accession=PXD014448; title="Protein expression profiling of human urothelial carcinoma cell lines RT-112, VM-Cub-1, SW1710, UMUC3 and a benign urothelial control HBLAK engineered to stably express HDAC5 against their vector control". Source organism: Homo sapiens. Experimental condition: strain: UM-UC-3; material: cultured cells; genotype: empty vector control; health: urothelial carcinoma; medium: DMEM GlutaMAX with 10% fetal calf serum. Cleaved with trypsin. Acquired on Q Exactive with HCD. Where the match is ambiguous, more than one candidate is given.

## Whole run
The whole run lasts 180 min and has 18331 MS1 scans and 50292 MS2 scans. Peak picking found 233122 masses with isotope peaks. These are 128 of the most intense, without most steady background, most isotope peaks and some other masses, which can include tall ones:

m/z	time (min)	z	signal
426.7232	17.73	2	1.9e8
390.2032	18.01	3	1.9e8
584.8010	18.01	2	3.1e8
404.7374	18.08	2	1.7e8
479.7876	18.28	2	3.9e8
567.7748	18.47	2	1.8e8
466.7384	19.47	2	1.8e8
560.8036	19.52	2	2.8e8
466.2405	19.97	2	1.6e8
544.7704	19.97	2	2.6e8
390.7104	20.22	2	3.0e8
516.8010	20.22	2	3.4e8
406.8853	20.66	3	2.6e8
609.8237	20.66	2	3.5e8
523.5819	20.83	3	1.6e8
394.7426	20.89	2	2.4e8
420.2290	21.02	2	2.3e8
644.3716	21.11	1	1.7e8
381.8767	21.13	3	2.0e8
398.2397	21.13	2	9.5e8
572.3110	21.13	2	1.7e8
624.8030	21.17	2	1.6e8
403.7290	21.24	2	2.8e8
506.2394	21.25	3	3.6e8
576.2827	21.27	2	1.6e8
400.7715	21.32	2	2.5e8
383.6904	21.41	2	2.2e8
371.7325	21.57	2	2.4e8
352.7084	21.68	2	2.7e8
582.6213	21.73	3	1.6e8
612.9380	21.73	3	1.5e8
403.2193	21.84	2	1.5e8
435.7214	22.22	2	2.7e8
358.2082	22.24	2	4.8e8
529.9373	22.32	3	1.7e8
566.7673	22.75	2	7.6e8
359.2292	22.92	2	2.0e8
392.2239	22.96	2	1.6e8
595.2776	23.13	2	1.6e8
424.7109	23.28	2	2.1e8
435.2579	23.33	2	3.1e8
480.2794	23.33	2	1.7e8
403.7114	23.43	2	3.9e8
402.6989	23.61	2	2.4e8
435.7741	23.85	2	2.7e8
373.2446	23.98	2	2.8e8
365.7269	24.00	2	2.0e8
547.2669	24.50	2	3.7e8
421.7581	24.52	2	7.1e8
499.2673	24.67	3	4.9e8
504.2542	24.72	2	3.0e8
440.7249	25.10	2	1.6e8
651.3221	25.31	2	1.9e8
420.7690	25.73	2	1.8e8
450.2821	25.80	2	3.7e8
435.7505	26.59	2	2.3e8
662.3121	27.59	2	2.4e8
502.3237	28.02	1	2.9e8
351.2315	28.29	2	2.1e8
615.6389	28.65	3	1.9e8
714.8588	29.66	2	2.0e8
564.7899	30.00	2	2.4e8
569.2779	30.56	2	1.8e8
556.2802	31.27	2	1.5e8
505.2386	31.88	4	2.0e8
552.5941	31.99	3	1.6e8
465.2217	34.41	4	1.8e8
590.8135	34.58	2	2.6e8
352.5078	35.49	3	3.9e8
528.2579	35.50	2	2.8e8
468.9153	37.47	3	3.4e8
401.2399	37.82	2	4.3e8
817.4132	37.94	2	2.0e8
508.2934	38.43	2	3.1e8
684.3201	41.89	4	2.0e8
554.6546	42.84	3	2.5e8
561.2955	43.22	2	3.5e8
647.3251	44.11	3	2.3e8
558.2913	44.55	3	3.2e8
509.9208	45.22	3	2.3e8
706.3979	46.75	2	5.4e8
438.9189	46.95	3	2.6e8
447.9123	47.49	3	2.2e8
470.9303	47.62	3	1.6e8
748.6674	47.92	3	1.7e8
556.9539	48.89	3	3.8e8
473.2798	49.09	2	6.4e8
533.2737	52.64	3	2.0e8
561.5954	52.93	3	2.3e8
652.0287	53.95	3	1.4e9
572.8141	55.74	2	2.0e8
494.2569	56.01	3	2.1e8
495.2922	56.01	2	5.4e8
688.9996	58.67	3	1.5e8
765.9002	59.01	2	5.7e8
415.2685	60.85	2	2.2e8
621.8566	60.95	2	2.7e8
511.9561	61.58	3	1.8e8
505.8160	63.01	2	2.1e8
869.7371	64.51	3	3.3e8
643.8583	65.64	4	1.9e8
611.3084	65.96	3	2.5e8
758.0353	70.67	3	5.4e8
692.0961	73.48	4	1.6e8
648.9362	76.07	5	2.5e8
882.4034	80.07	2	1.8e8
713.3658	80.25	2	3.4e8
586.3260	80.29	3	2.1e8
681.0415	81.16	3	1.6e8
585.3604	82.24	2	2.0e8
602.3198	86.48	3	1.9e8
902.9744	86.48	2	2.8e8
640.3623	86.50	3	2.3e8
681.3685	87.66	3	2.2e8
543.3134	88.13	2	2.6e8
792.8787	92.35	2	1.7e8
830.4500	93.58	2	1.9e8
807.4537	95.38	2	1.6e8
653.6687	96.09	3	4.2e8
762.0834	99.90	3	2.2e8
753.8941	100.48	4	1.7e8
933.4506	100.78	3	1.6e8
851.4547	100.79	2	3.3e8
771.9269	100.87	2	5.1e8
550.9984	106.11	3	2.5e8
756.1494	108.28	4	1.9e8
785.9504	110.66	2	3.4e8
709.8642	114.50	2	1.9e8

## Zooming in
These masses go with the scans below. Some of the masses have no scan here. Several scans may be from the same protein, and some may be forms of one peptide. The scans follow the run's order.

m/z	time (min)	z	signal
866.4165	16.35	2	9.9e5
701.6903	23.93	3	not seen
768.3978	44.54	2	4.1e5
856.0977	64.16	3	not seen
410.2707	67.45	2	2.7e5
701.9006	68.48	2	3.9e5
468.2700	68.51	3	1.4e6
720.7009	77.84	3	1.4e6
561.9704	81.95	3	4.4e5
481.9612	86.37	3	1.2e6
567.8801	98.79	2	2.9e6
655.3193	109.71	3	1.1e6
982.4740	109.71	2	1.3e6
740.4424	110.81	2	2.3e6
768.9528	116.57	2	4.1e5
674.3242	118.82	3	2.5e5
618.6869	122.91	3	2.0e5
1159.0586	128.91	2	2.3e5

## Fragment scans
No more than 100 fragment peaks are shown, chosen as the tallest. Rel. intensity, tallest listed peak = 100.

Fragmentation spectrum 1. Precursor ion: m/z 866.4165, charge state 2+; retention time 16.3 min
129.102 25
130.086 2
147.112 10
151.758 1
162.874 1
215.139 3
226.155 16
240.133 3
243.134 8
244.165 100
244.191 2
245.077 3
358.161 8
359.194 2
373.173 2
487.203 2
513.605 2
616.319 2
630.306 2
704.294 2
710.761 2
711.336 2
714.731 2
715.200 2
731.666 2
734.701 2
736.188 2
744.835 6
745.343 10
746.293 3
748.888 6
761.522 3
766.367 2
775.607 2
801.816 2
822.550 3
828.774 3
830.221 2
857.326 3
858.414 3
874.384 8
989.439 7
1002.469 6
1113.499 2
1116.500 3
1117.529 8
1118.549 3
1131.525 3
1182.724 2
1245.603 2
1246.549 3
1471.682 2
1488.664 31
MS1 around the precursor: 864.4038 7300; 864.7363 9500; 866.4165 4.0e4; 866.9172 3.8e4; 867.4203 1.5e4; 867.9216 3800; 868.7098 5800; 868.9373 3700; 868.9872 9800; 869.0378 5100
Suggested sequence: none found

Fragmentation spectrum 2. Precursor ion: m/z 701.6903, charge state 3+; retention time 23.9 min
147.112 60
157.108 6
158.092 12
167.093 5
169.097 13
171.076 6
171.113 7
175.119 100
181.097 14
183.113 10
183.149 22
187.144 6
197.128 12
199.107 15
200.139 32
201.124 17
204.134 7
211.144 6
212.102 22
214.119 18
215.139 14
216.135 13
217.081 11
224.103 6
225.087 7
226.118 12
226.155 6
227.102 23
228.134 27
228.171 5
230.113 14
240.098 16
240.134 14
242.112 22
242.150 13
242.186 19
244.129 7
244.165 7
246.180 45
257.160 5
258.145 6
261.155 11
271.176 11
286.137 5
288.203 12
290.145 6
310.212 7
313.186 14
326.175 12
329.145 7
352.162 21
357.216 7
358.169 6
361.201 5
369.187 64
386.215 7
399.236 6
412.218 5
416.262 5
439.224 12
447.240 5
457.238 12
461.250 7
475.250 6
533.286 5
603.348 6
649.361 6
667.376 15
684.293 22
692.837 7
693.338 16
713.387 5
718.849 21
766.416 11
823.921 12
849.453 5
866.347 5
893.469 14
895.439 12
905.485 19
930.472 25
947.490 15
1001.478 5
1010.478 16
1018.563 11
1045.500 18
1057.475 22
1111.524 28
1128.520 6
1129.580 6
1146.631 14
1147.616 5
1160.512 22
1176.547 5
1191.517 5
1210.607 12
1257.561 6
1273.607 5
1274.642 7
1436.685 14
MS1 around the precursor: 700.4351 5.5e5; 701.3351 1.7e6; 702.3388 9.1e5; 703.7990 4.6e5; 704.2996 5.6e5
Suggested sequence: [Carbamidomethyl]-SPSKPLPEVTDEYKNDVK
Match probability: 75%
Not ruled out: n/a
Peak annotations:
147.112: y1 +K
246.180: y2 +V
361.201: y3 +D
475.250: y4 +N
603.348: y5 +K
766.416: y6 +Y
895.439: y7 +E
1010.478: y8 +D
1111.524: y9 +T
1210.607: y10 +V
1436.685: y12 +PE
718.849: y12++
823.921: y14++ +PL
242.112: b2 +[Carbamidomethyl]-SP
329.145: b3 +S
457.238: b4 +K
667.376: b6 +PL
893.469: b8 +PE
447.240: b8++
228.171: y2-H2O
224.103: b2-H2O
439.224: b4-H2O
649.361: b6-H2O
214.119: a2
313.186: int. PSK
358.169: int. KND

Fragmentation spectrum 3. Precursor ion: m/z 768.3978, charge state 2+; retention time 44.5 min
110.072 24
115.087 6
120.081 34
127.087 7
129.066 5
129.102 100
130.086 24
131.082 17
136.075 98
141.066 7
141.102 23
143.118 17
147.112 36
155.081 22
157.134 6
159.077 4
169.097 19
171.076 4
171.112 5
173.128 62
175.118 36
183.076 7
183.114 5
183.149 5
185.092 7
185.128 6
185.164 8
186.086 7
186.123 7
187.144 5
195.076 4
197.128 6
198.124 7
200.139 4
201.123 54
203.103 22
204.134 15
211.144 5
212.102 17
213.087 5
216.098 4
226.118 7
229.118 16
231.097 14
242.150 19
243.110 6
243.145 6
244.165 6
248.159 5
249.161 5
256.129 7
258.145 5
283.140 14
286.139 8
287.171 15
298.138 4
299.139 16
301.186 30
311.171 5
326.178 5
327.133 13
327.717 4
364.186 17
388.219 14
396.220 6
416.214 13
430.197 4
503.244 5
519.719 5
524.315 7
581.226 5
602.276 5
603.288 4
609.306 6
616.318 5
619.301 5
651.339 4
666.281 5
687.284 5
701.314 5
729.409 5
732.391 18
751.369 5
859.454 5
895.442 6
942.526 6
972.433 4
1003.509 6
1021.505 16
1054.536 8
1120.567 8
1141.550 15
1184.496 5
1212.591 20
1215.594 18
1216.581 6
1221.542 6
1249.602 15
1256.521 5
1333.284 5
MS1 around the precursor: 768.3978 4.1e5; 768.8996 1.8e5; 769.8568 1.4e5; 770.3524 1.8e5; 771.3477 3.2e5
Suggested sequence: [Carbamidomethyl]-TKEVYELLDSPGK
Match probability: 90%
Not ruled out: n/a
Peak annotations:
147.112: y1 +K
204.134: y2 +G
301.186: y3 +P
388.219: y4 +S
503.244: y5 +D
616.318: y6 +L
729.409: y7 +L
1021.505: y9 +YE
1120.567: y10 +V
159.077: b1 +[Carbamidomethyl]-T
287.171: b2 +K
416.214: b3 +E
129.102: y1-H2O
130.086: y1-NH3
186.123: y2-H2O
1003.509: y9-H2O
609.306: b10-H2O++
131.082: a1
136.075: immonium Y

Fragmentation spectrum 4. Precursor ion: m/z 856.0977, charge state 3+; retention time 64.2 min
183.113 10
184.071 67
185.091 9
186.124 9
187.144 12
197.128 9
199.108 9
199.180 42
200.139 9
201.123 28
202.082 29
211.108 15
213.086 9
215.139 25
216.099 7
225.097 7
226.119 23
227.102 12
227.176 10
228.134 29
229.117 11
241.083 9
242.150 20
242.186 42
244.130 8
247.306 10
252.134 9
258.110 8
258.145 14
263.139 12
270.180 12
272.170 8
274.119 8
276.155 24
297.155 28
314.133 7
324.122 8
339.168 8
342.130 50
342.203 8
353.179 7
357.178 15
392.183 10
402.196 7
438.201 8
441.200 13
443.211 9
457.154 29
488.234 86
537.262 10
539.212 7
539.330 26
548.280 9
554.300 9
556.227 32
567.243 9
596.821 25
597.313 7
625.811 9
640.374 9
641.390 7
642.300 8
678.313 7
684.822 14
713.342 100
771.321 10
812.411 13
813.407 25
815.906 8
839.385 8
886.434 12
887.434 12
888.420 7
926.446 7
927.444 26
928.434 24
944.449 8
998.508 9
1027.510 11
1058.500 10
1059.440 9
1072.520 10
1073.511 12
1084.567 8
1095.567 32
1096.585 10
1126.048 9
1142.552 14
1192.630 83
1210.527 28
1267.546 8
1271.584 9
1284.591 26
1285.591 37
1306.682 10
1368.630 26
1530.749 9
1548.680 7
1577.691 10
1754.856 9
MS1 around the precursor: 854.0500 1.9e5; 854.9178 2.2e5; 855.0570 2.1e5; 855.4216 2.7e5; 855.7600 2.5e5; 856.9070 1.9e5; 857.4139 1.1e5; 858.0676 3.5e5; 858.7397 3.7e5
Suggested sequence: [Carbamidomethyl]-VTGSLETKYRWTEYGLTFTEK
Match probability: 35%
Not ruled out: n/a
Peak annotations:
276.155: y2 +EK
1530.749: y12
258.145: b2 +[Carbamidomethyl]-VT
402.196: b4 +GS
1192.630: b10
596.821: b10++
886.434: b14++
297.155: b3-H2O
1754.856: b14-NH3

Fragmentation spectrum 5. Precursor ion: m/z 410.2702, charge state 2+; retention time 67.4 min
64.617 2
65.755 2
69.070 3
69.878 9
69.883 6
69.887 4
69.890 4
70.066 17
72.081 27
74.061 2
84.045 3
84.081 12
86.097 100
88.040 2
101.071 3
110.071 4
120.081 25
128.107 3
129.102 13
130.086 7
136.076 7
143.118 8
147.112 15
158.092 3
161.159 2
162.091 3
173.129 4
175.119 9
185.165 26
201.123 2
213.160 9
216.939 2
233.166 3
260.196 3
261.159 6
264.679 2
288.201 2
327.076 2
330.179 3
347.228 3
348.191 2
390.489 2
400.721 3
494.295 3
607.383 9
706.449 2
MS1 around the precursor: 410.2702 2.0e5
Suggested sequence: LVLFSLK
Match probability: 99%
Not ruled out: n/a
Peak annotations:
147.112: y1 +K
260.196: y2 +L
347.228: y3 +S
494.295: y4 +F
607.383: y5 +L
706.449: y6 +V
213.160: b2 +LV
129.102: y1-H2O
130.086: y1-NH3
185.165: a2
173.129: int. SL-CO
201.123: int. SL
233.166: int. LF-CO
261.159: int. LF
330.179: int. LFS-H2O
348.191: int. LFS
72.081: immonium V
84.081: immonium K-NH3
86.097: immonium L/I
120.081: immonium F

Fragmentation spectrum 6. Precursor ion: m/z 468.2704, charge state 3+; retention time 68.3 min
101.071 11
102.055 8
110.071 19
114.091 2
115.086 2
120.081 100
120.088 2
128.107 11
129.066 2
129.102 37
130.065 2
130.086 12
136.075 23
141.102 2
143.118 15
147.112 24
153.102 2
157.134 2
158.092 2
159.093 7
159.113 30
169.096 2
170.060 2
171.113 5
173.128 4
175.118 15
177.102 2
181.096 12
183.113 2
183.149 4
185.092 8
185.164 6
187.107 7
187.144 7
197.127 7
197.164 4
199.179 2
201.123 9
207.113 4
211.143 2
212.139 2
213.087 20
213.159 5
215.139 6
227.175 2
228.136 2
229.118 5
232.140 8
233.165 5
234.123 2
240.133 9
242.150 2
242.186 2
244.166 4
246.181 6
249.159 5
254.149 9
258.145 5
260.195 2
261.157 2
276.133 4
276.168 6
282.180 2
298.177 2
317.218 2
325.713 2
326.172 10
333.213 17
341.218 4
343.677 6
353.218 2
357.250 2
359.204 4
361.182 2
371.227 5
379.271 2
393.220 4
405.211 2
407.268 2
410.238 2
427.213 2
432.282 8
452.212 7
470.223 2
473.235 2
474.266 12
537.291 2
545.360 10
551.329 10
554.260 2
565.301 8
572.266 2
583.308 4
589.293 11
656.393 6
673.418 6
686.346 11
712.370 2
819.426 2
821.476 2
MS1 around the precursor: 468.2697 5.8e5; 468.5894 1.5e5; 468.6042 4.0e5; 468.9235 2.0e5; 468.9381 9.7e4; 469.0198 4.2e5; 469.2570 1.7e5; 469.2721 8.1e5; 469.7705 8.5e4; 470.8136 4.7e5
Suggested sequence: EKPDIFQLVSVK
Match probability: 90%
Not ruled out: n/a
Peak annotations:
147.112: y1 +K
246.181: y2 +V
333.213: y3 +S
432.282: y4 +V
545.360: y5 +L
673.418: y6 +Q
258.145: b2 +EK
470.223: b4 +PD
583.308: b5 +I
129.102: y1-H2O
130.086: y1-NH3
656.393: y6-NH3
240.133: b2-H2O
169.096: b3-H2O++
452.212: b4-H2O
565.301: b5-H2O
712.370: b6-H2O
102.055: a1
326.172: int. PDI
341.218: int. QLV
473.235: int. PDIF
101.071: immonium Q
120.081: immonium F

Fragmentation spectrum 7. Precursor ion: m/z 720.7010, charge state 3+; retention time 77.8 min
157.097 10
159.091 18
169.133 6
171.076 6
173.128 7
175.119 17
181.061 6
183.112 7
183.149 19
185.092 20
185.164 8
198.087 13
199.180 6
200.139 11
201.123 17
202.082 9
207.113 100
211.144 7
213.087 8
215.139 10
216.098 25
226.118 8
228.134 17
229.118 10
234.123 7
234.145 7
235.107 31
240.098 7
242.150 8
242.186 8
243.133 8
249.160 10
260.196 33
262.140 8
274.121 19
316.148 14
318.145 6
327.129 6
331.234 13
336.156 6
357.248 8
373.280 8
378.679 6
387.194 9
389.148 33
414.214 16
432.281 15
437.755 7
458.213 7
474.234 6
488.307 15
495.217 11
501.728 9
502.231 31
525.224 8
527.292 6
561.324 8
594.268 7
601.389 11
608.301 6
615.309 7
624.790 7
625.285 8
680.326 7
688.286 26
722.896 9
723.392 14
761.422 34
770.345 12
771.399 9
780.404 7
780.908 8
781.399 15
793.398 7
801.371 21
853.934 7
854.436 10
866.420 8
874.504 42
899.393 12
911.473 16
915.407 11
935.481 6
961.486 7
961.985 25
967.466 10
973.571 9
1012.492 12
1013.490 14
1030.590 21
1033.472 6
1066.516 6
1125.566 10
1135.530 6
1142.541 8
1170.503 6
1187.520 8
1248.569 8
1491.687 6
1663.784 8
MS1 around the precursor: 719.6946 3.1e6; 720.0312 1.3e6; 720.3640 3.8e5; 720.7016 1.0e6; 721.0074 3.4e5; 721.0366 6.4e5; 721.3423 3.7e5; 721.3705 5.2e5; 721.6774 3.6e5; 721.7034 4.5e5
Suggested sequence: IYHC[Carbamidomethyl]NINSQGVIC[Carbamidomethyl]LDILK
Match probability: 99%
Not ruled out: n/a
Peak annotations:
260.196: y2 +LK
373.280: y3 +I
488.307: y4 +D
601.389: y5 +L
761.422: y6 +C[Carbamidomethyl]
874.504: y7 +I
437.755: y7++
973.571: y8 +V
1030.590: y9 +G
414.214: b3 +IYH
688.286: b5 +C[Carbamidomethyl]N
801.371: b6 +I
915.407: b7 +N
458.213: b7++
501.728: b8++ +S
1187.520: b10 +QG
594.268: b10++
242.186: y2-H2O
1170.503: b10-NH3
249.160: a2
389.148: int. C[Carbamidomethyl]LD
502.231: int. IC[Carbamidomethyl]LD
525.224: int. HC[Carbamidomethyl]NI

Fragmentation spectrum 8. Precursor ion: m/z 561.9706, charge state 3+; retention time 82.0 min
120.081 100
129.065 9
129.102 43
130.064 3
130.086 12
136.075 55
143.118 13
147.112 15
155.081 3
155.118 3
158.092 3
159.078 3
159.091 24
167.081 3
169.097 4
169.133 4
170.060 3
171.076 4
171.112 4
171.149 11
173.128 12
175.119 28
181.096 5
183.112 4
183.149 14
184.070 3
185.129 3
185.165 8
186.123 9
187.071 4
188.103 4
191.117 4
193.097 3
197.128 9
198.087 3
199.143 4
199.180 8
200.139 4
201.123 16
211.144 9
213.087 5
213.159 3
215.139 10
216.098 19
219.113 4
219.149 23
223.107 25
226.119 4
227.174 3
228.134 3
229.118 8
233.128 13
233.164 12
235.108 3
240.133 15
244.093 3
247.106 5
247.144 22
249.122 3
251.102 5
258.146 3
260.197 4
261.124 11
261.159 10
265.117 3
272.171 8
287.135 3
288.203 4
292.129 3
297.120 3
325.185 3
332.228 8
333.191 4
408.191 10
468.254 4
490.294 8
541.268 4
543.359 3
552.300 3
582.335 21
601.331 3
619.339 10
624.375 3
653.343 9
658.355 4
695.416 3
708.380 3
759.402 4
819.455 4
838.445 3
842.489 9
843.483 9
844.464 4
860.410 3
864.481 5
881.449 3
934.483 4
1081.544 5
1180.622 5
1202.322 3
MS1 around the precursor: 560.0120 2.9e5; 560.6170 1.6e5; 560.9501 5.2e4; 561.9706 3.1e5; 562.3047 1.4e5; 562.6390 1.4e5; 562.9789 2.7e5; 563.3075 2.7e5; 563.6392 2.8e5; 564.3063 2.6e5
Suggested sequence: GSIFVVFDSIESAK[Carbamidomethyl]K
Match probability: 75%
Not ruled out: n/a
Peak annotations:
147.112: y1 +K
332.228: y2 +K[Carbamidomethyl]
490.294: y4 +SA
619.339: y5 +E
819.455: y7 +SI
934.483: y8 +D
1081.544: y9 +F
1180.622: y10 +V
258.146: b3 +GSI
129.102: y1-H2O
130.086: y1-NH3
601.331: y5-H2O
240.133: b3-H2O
120.081: immonium F

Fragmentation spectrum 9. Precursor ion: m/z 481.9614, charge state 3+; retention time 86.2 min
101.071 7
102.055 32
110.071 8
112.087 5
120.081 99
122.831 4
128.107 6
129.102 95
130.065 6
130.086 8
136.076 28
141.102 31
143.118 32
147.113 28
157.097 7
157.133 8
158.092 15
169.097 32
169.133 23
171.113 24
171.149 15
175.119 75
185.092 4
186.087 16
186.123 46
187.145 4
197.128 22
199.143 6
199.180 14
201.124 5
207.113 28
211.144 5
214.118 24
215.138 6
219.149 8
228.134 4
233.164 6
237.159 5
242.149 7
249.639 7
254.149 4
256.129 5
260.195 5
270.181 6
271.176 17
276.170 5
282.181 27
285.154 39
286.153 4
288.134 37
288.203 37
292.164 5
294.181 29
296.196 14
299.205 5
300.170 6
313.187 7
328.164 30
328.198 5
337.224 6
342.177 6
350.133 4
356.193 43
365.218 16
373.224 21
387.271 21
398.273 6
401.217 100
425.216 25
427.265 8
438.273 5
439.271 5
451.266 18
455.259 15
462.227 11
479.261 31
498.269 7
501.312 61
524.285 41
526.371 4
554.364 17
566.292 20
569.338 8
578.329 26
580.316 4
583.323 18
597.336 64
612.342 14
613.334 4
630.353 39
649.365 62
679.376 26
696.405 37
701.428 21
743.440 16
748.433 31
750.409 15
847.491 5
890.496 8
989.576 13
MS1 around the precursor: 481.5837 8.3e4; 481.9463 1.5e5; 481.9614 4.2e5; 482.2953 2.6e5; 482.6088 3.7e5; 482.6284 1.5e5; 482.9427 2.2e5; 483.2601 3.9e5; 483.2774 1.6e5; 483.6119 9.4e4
Suggested sequence: [Carbamidomethyl]-GVLKVFLENVIR
Match probability: 70%
Not ruled out: n/a
Peak annotations:
175.119: y1 +R
288.203: y2 +I
387.271: y3 +V
501.312: y4 +N
630.353: y5 +E
743.440: y6 +L
989.576: y8 +VF
214.118: b2 +[Carbamidomethyl]-GV
554.364: b5 +LKV
701.428: b6 +F
158.092: y1-NH3
271.176: y2-NH3
612.342: y5-H2O
613.334: y5-NH3
438.273: b4-NH3
219.149: b4-H2O++
186.123: a2
299.205: a3
526.371: a5
102.055: immonium E
112.087: immonium R-NH3
120.081: immonium F

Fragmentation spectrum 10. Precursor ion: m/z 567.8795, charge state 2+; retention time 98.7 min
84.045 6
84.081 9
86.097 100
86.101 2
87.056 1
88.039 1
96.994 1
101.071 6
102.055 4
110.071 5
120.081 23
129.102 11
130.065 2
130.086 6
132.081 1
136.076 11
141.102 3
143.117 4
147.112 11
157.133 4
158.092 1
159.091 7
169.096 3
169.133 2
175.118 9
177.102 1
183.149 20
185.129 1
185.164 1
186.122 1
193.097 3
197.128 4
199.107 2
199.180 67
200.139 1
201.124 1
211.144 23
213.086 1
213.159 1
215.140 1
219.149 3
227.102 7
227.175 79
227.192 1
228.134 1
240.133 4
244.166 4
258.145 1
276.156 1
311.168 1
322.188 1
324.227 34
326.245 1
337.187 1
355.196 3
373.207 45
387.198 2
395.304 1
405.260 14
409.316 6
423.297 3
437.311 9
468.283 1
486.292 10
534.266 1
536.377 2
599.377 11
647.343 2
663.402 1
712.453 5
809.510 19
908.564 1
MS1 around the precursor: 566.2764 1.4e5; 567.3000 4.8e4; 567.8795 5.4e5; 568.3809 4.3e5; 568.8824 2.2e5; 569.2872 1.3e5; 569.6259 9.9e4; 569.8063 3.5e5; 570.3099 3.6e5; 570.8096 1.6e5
Suggested sequence: LLVPILLPEK
Match probability: 99%
Not ruled out: n/a
Peak annotations:
147.112: y1 +K
276.156: y2 +E
373.207: y3 +P
486.292: y4 +L
599.377: y5 +L
712.453: y6 +I
809.510: y7 +P
405.260: y7++
227.175: b2 +LL
326.245: b3 +V
423.297: b4 +P
536.377: b5 +I
129.102: y1-H2O
130.086: y1-NH3
258.145: y2-H2O
355.196: y3-H2O
468.283: y4-H2O
199.180: a2
395.304: a4
169.133: int. VP-CO
183.149: int. PI-CO
185.164: int. LV-CO
197.128: int. VP
199.107: int. PE-CO
211.144: int. PI
213.159: int. LV
227.102: int. PE
324.227: int. PIL
437.311: int. PILL
663.402: int. PILLPE
84.045: immonium E-H2O
84.081: immonium K-NH3
86.097: immonium L/I
102.055: immonium E

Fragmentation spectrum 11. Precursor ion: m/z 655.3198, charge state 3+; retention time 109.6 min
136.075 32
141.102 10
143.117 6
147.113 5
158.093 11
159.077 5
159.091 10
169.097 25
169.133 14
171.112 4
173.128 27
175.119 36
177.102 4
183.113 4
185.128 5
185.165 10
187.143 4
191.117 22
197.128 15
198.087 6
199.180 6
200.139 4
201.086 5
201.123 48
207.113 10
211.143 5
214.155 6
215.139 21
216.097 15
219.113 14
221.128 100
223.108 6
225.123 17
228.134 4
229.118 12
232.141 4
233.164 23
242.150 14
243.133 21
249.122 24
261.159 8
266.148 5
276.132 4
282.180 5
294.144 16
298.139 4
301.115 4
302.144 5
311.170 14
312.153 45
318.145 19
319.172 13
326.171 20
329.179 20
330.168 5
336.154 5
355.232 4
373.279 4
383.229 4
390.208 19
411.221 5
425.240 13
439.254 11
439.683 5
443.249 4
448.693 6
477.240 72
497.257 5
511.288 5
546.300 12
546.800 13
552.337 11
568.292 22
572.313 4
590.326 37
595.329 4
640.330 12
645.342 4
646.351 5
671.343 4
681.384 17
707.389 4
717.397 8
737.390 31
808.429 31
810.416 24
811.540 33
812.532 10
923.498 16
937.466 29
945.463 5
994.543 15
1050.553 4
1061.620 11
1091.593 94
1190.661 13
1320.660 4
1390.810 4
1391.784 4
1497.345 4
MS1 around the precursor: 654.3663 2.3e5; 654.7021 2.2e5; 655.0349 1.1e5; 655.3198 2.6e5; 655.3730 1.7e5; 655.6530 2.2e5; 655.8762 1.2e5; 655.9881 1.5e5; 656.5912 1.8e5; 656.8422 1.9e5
Suggested sequence: FAGGDYTTTIEAFISASGR
Match probability: 99%
Not ruled out: n/a
Peak annotations:
175.119: y1 +R
232.141: y2 +G
319.172: y3 +S
390.208: y4 +A
477.240: y5 +S
590.326: y6 +I
737.390: y7 +F
808.429: y8 +A
937.466: y9 +E
1050.553: y10 +I
219.113: b2 +FA
276.132: b3 +G
158.093: y1-NH3
302.144: y3-NH3
572.313: y6-H2O
191.117: a2
198.087: int. ASG-H2O
216.097: int. ASG
301.115: int. AGGD
136.075: immonium Y

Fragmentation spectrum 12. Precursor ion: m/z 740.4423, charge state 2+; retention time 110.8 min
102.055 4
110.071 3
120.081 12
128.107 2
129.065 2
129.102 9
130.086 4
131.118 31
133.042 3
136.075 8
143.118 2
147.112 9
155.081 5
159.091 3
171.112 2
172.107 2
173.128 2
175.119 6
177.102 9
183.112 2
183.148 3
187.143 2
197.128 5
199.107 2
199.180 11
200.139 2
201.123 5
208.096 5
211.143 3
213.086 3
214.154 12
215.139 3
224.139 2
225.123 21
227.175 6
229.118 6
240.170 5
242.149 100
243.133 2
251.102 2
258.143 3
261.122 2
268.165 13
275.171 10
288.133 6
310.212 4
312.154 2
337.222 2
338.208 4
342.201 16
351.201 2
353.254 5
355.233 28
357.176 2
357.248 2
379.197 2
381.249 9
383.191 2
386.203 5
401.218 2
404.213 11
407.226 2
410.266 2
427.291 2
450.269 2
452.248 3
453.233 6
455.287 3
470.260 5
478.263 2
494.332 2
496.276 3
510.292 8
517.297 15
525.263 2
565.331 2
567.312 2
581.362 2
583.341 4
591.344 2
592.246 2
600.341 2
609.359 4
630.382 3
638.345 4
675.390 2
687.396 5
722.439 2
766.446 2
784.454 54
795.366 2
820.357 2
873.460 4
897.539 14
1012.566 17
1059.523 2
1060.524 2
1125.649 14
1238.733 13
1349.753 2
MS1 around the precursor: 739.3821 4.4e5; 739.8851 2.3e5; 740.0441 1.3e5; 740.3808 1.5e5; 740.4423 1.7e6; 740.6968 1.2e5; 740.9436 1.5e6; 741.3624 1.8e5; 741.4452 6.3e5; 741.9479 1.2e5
Suggested sequence: IQLLDLPGIIEGAK
Match probability: 99%
Not ruled out: n/a
Peak annotations:
147.112: y1 +K
275.171: y3 +GA
404.213: y4 +E
517.297: y5 +I
630.382: y6 +I
687.396: y7 +G
784.454: y8 +P
897.539: y9 +L
1012.566: y10 +D
1125.649: y11 +L
1238.733: y12 +L
242.149: b2 +IQ
355.233: b3 +L
583.341: b5 +LD
129.102: y1-H2O
130.086: y1-NH3
200.139: y2-H2O
201.123: y2-NH3
258.143: y3-NH3
386.203: y4-H2O
766.446: y8-H2O
1349.753: y13-NH3
675.390: y13-NH3++
224.139: b2-H2O
225.123: b2-NH3
337.222: b3-H2O
338.208: b3-NH3
565.331: b5-H2O
214.154: a2
129.065: int. GA
143.118: int. GI-CO
155.081: int. PG
171.112: int. GI
183.148: int. LP-CO
199.180: int. LL-CO
211.143: int. LP
215.139: int. IE-CO
227.175: int. LL
229.118: int. LD
243.133: int. IE
268.165: int. LPG
342.201: int. LLD
381.249: int. LPGI
383.191: int. DLPG
455.287: int. LLDL
470.260: int. QLLD
510.292: int. PGIIE
567.312: int. PGIIEG
102.055: immonium E

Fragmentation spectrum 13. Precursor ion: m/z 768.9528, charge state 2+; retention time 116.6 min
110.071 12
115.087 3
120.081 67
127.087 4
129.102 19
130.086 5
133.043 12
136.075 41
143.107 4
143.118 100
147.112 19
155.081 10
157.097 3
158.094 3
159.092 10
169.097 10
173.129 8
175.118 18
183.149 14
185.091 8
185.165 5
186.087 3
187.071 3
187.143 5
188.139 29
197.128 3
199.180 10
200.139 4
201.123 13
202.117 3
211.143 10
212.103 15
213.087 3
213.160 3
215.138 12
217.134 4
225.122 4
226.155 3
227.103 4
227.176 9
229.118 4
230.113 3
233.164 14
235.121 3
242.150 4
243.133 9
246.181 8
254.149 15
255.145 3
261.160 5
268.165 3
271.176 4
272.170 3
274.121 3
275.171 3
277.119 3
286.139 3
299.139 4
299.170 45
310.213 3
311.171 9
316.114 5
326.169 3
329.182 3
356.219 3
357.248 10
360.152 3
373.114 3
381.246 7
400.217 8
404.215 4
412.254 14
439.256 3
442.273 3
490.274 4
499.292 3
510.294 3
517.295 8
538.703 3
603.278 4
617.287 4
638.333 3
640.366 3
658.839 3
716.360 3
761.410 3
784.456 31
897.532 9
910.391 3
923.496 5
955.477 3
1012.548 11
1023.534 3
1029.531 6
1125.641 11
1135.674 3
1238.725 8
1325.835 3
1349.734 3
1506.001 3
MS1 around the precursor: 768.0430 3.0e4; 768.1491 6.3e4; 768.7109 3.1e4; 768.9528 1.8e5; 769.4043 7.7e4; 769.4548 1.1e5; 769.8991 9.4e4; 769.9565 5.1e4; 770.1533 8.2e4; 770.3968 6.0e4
Relative to scan 12, this peptide measures about 57.02 Da heavier. Recurring here: that scan's y3, y4, y5, y8, y9, y10, y11 and y12. Moved by the same mass: scan 12's b2 to 299.170, b3 to 412.254, b5 to 640.366.
Suggested sequence: [Carbamidomethyl]-IQLLDLPGIIEGAK
Match probability: 75%
Not ruled out: n/a
Peak annotations:
147.112: y1 +K
275.171: y3 +GA
404.215: y4 +E
517.295: y5 +I
784.456: y8 +PGI
897.532: y9 +L
1012.548: y10 +D
1125.641: y11 +L
1238.725: y12 +L
299.170: b2 +[Carbamidomethyl]-IQ
412.254: b3 +L
640.366: b5 +LD
129.102: y1-H2O
130.086: y1-NH3
200.139: y2-H2O
201.123: y2-NH3
499.292: y5-H2O
143.118: a1
271.176: a2
268.165: int. LPG
326.169: int. DLP
356.219: int. IIE
381.246: int. LPGI
439.256: int. LDLP

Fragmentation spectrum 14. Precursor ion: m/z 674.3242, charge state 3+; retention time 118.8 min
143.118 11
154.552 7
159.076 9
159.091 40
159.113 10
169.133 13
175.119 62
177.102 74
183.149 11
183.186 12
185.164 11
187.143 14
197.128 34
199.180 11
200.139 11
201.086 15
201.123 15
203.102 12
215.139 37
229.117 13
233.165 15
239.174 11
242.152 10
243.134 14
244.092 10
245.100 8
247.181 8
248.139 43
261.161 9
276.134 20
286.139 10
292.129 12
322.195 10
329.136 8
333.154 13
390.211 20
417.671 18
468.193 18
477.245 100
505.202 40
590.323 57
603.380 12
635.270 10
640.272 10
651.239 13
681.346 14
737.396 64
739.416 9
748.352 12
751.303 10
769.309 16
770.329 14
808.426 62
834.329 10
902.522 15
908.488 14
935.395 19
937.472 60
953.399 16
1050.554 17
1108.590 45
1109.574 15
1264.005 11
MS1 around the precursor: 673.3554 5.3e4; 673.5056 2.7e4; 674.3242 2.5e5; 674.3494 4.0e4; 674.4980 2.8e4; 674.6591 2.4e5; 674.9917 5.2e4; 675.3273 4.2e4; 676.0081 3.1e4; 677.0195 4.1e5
Against scan 11, the neutral mass is about 57.01 Da heavier. The peaks in common include that scan's y1, y4, y5, y6, y7, y8, y9 and y10. Moved by the same mass: scan 11's b2 to 276.134, b3 to 333.154.
Suggested sequence: [Carbamidomethyl]-FAGGDYTTTIEAFISASGR
Match probability: 70%
Not ruled out: n/a
Peak annotations:
175.119: y1 +R
390.211: y4 +ASG
477.245: y5 +S
590.323: y6 +I
737.396: y7 +F
808.426: y8 +A
937.472: y9 +E
1050.554: y10 +I
276.134: b2 +[Carbamidomethyl]-FA
333.154: b3 +G
505.202: b5 +GD
769.309: b7 +YT
751.303: b7-H2O
953.399: b9-H2O
177.102: a1
248.139: a2
159.076: int. SA
187.143: int. TI-CO
197.128: int. TI-H2O
201.086: int. EA
201.123: int. IS
203.102: int. TT
215.139: int. TI
233.165: int. FI-CO
243.134: int. IE
261.161: int. FI

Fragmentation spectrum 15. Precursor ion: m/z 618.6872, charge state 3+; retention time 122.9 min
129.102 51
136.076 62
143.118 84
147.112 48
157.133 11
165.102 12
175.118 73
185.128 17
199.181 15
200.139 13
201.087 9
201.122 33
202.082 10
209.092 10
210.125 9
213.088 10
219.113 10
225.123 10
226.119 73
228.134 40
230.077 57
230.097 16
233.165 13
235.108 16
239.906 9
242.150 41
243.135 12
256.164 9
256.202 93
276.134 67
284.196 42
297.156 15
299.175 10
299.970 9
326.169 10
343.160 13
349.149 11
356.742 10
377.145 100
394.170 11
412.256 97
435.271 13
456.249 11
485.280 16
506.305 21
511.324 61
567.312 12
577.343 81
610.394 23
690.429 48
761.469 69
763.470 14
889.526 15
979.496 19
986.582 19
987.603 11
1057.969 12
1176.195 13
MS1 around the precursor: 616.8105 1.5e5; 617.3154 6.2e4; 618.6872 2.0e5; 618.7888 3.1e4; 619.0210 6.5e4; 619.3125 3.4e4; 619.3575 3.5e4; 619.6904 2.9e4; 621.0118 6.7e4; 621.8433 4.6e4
Suggested sequence: [Carbamidomethyl]-LLQVVEEPQALAAFLR
Match probability: 70%
Not ruled out: n/a
Peak annotations:
175.118: y1 +R
435.271: y3 +FL
506.305: y4 +A
577.343: y5 +A
690.429: y6 +L
761.469: y7 +A
889.526: y8 +Q
986.582: y9 +P
284.196: b2 +[Carbamidomethyl]-LL
412.256: b3 +Q
511.324: b4 +V
610.394: b5 +V
485.280: y9-NH3++
143.118: a1
256.202: a2
157.133: int. AL-CO
185.128: int. AL
200.139: int. QV-CO
219.113: int. AF
226.119: int. PQ
228.134: int. QV
242.150: int. LQ
256.164: int. ALA
297.156: int. PQA
456.249: int. QVVE

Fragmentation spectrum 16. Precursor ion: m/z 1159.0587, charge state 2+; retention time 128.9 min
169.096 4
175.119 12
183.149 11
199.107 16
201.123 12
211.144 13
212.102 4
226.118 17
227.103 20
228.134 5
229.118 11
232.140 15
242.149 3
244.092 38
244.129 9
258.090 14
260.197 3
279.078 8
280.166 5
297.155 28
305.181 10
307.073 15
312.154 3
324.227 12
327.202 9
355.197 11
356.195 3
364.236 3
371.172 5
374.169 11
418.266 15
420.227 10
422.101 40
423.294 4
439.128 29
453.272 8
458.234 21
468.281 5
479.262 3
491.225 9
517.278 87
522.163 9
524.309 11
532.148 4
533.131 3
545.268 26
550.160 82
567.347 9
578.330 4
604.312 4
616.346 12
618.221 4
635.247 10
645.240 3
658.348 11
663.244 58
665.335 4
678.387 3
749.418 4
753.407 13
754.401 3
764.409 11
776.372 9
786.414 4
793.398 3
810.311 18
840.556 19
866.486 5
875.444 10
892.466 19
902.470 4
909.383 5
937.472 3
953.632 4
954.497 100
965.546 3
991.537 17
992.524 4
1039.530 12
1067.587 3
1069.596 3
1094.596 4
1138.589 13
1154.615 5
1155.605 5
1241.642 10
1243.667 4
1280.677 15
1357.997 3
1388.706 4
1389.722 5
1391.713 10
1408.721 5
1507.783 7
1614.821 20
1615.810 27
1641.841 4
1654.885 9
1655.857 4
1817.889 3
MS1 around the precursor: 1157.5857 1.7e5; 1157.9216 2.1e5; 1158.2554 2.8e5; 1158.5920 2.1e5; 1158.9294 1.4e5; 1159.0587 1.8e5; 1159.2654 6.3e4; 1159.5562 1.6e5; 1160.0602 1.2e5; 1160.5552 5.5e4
Suggested sequence: C[Pyro-carbamidomethyl]YDQLFVQWDLLHVPC[Carbamidomethyl]LK
Match probability: 75%
Not ruled out: n/a
Peak annotations:
260.197: y2 +LK
420.227: y3 +C[Carbamidomethyl]
517.278: y4 +P
616.346: y5 +V
753.407: y6 +H
866.486: y7 +L
1094.596: y9 +DL
1280.677: y10 +W
1408.721: y11 +Q
754.401: y12++ +V
1654.885: y13 +F
307.073: b2 +C[Pyro-carbamidomethyl]Y
422.101: b3 +D
550.160: b4 +Q
663.244: b5 +L
810.311: b6 +F
909.383: b7 +V
1391.713: y11-NH3
532.148: b4-H2O
533.131: b4-NH3
645.240: b5-H2O
279.078: a2
522.163: a4
635.247: a5
364.236: int. LLH
371.172: int. PC[Carbamidomethyl]L
479.262: int. DLLH

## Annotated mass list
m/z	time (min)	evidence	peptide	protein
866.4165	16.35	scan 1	unknown	-
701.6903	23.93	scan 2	[Carbamidomethyl]-SPSKPLPEVTDEYKNDVK (uncertain)	SSB, if the peptide is right
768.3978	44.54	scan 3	[Carbamidomethyl]-TKEVYELLDSPGK	PAICS
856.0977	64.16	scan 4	[Carbamidomethyl]-VTGSLETKYRWTEYGLTFTEK (only a guess)	VDAC1, if the peptide is right
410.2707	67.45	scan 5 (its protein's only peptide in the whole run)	LVLFSLK	HPS3 (rests on one peptide)
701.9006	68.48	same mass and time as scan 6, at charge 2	EKPDIFQLVSVK	WDR75
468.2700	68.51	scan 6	EKPDIFQLVSVK	WDR75
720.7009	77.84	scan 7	IYHC[Carbamidomethyl]NINSQGVIC[Carbamidomethyl]LDILK	UBE2E1 (or a close relative)
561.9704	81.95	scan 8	GSIFVVFDSIESAK[Carbamidomethyl]K (uncertain)	SSB, if the peptide is right
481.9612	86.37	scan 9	[Carbamidomethyl]-GVLKVFLENVIR (uncertain)	H4C1, if the peptide is right
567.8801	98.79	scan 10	LLVPILLPEK	MPDU1
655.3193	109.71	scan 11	FAGGDYTTTIEAFISASGR	EPRS1
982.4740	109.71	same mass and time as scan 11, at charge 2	FAGGDYTTTIEAFISASGR	EPRS1
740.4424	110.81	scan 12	IQLLDLPGIIEGAK	DRG1
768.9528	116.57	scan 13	[Carbamidomethyl]-IQLLDLPGIIEGAK (uncertain)	DRG1, if the peptide is right
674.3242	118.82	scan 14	[Carbamidomethyl]-FAGGDYTTTIEAFISASGR (uncertain)	EPRS1, if the peptide is right
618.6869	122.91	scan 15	[Carbamidomethyl]-LLQVVEEPQALAAFLR (uncertain)	GRWD1, if the peptide is right
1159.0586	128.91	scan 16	C[Pyro-carbamidomethyl]YDQLFVQWDLLHVPC[Carbamidomethyl]LK (uncertain)	MPDU1, if the peptide is right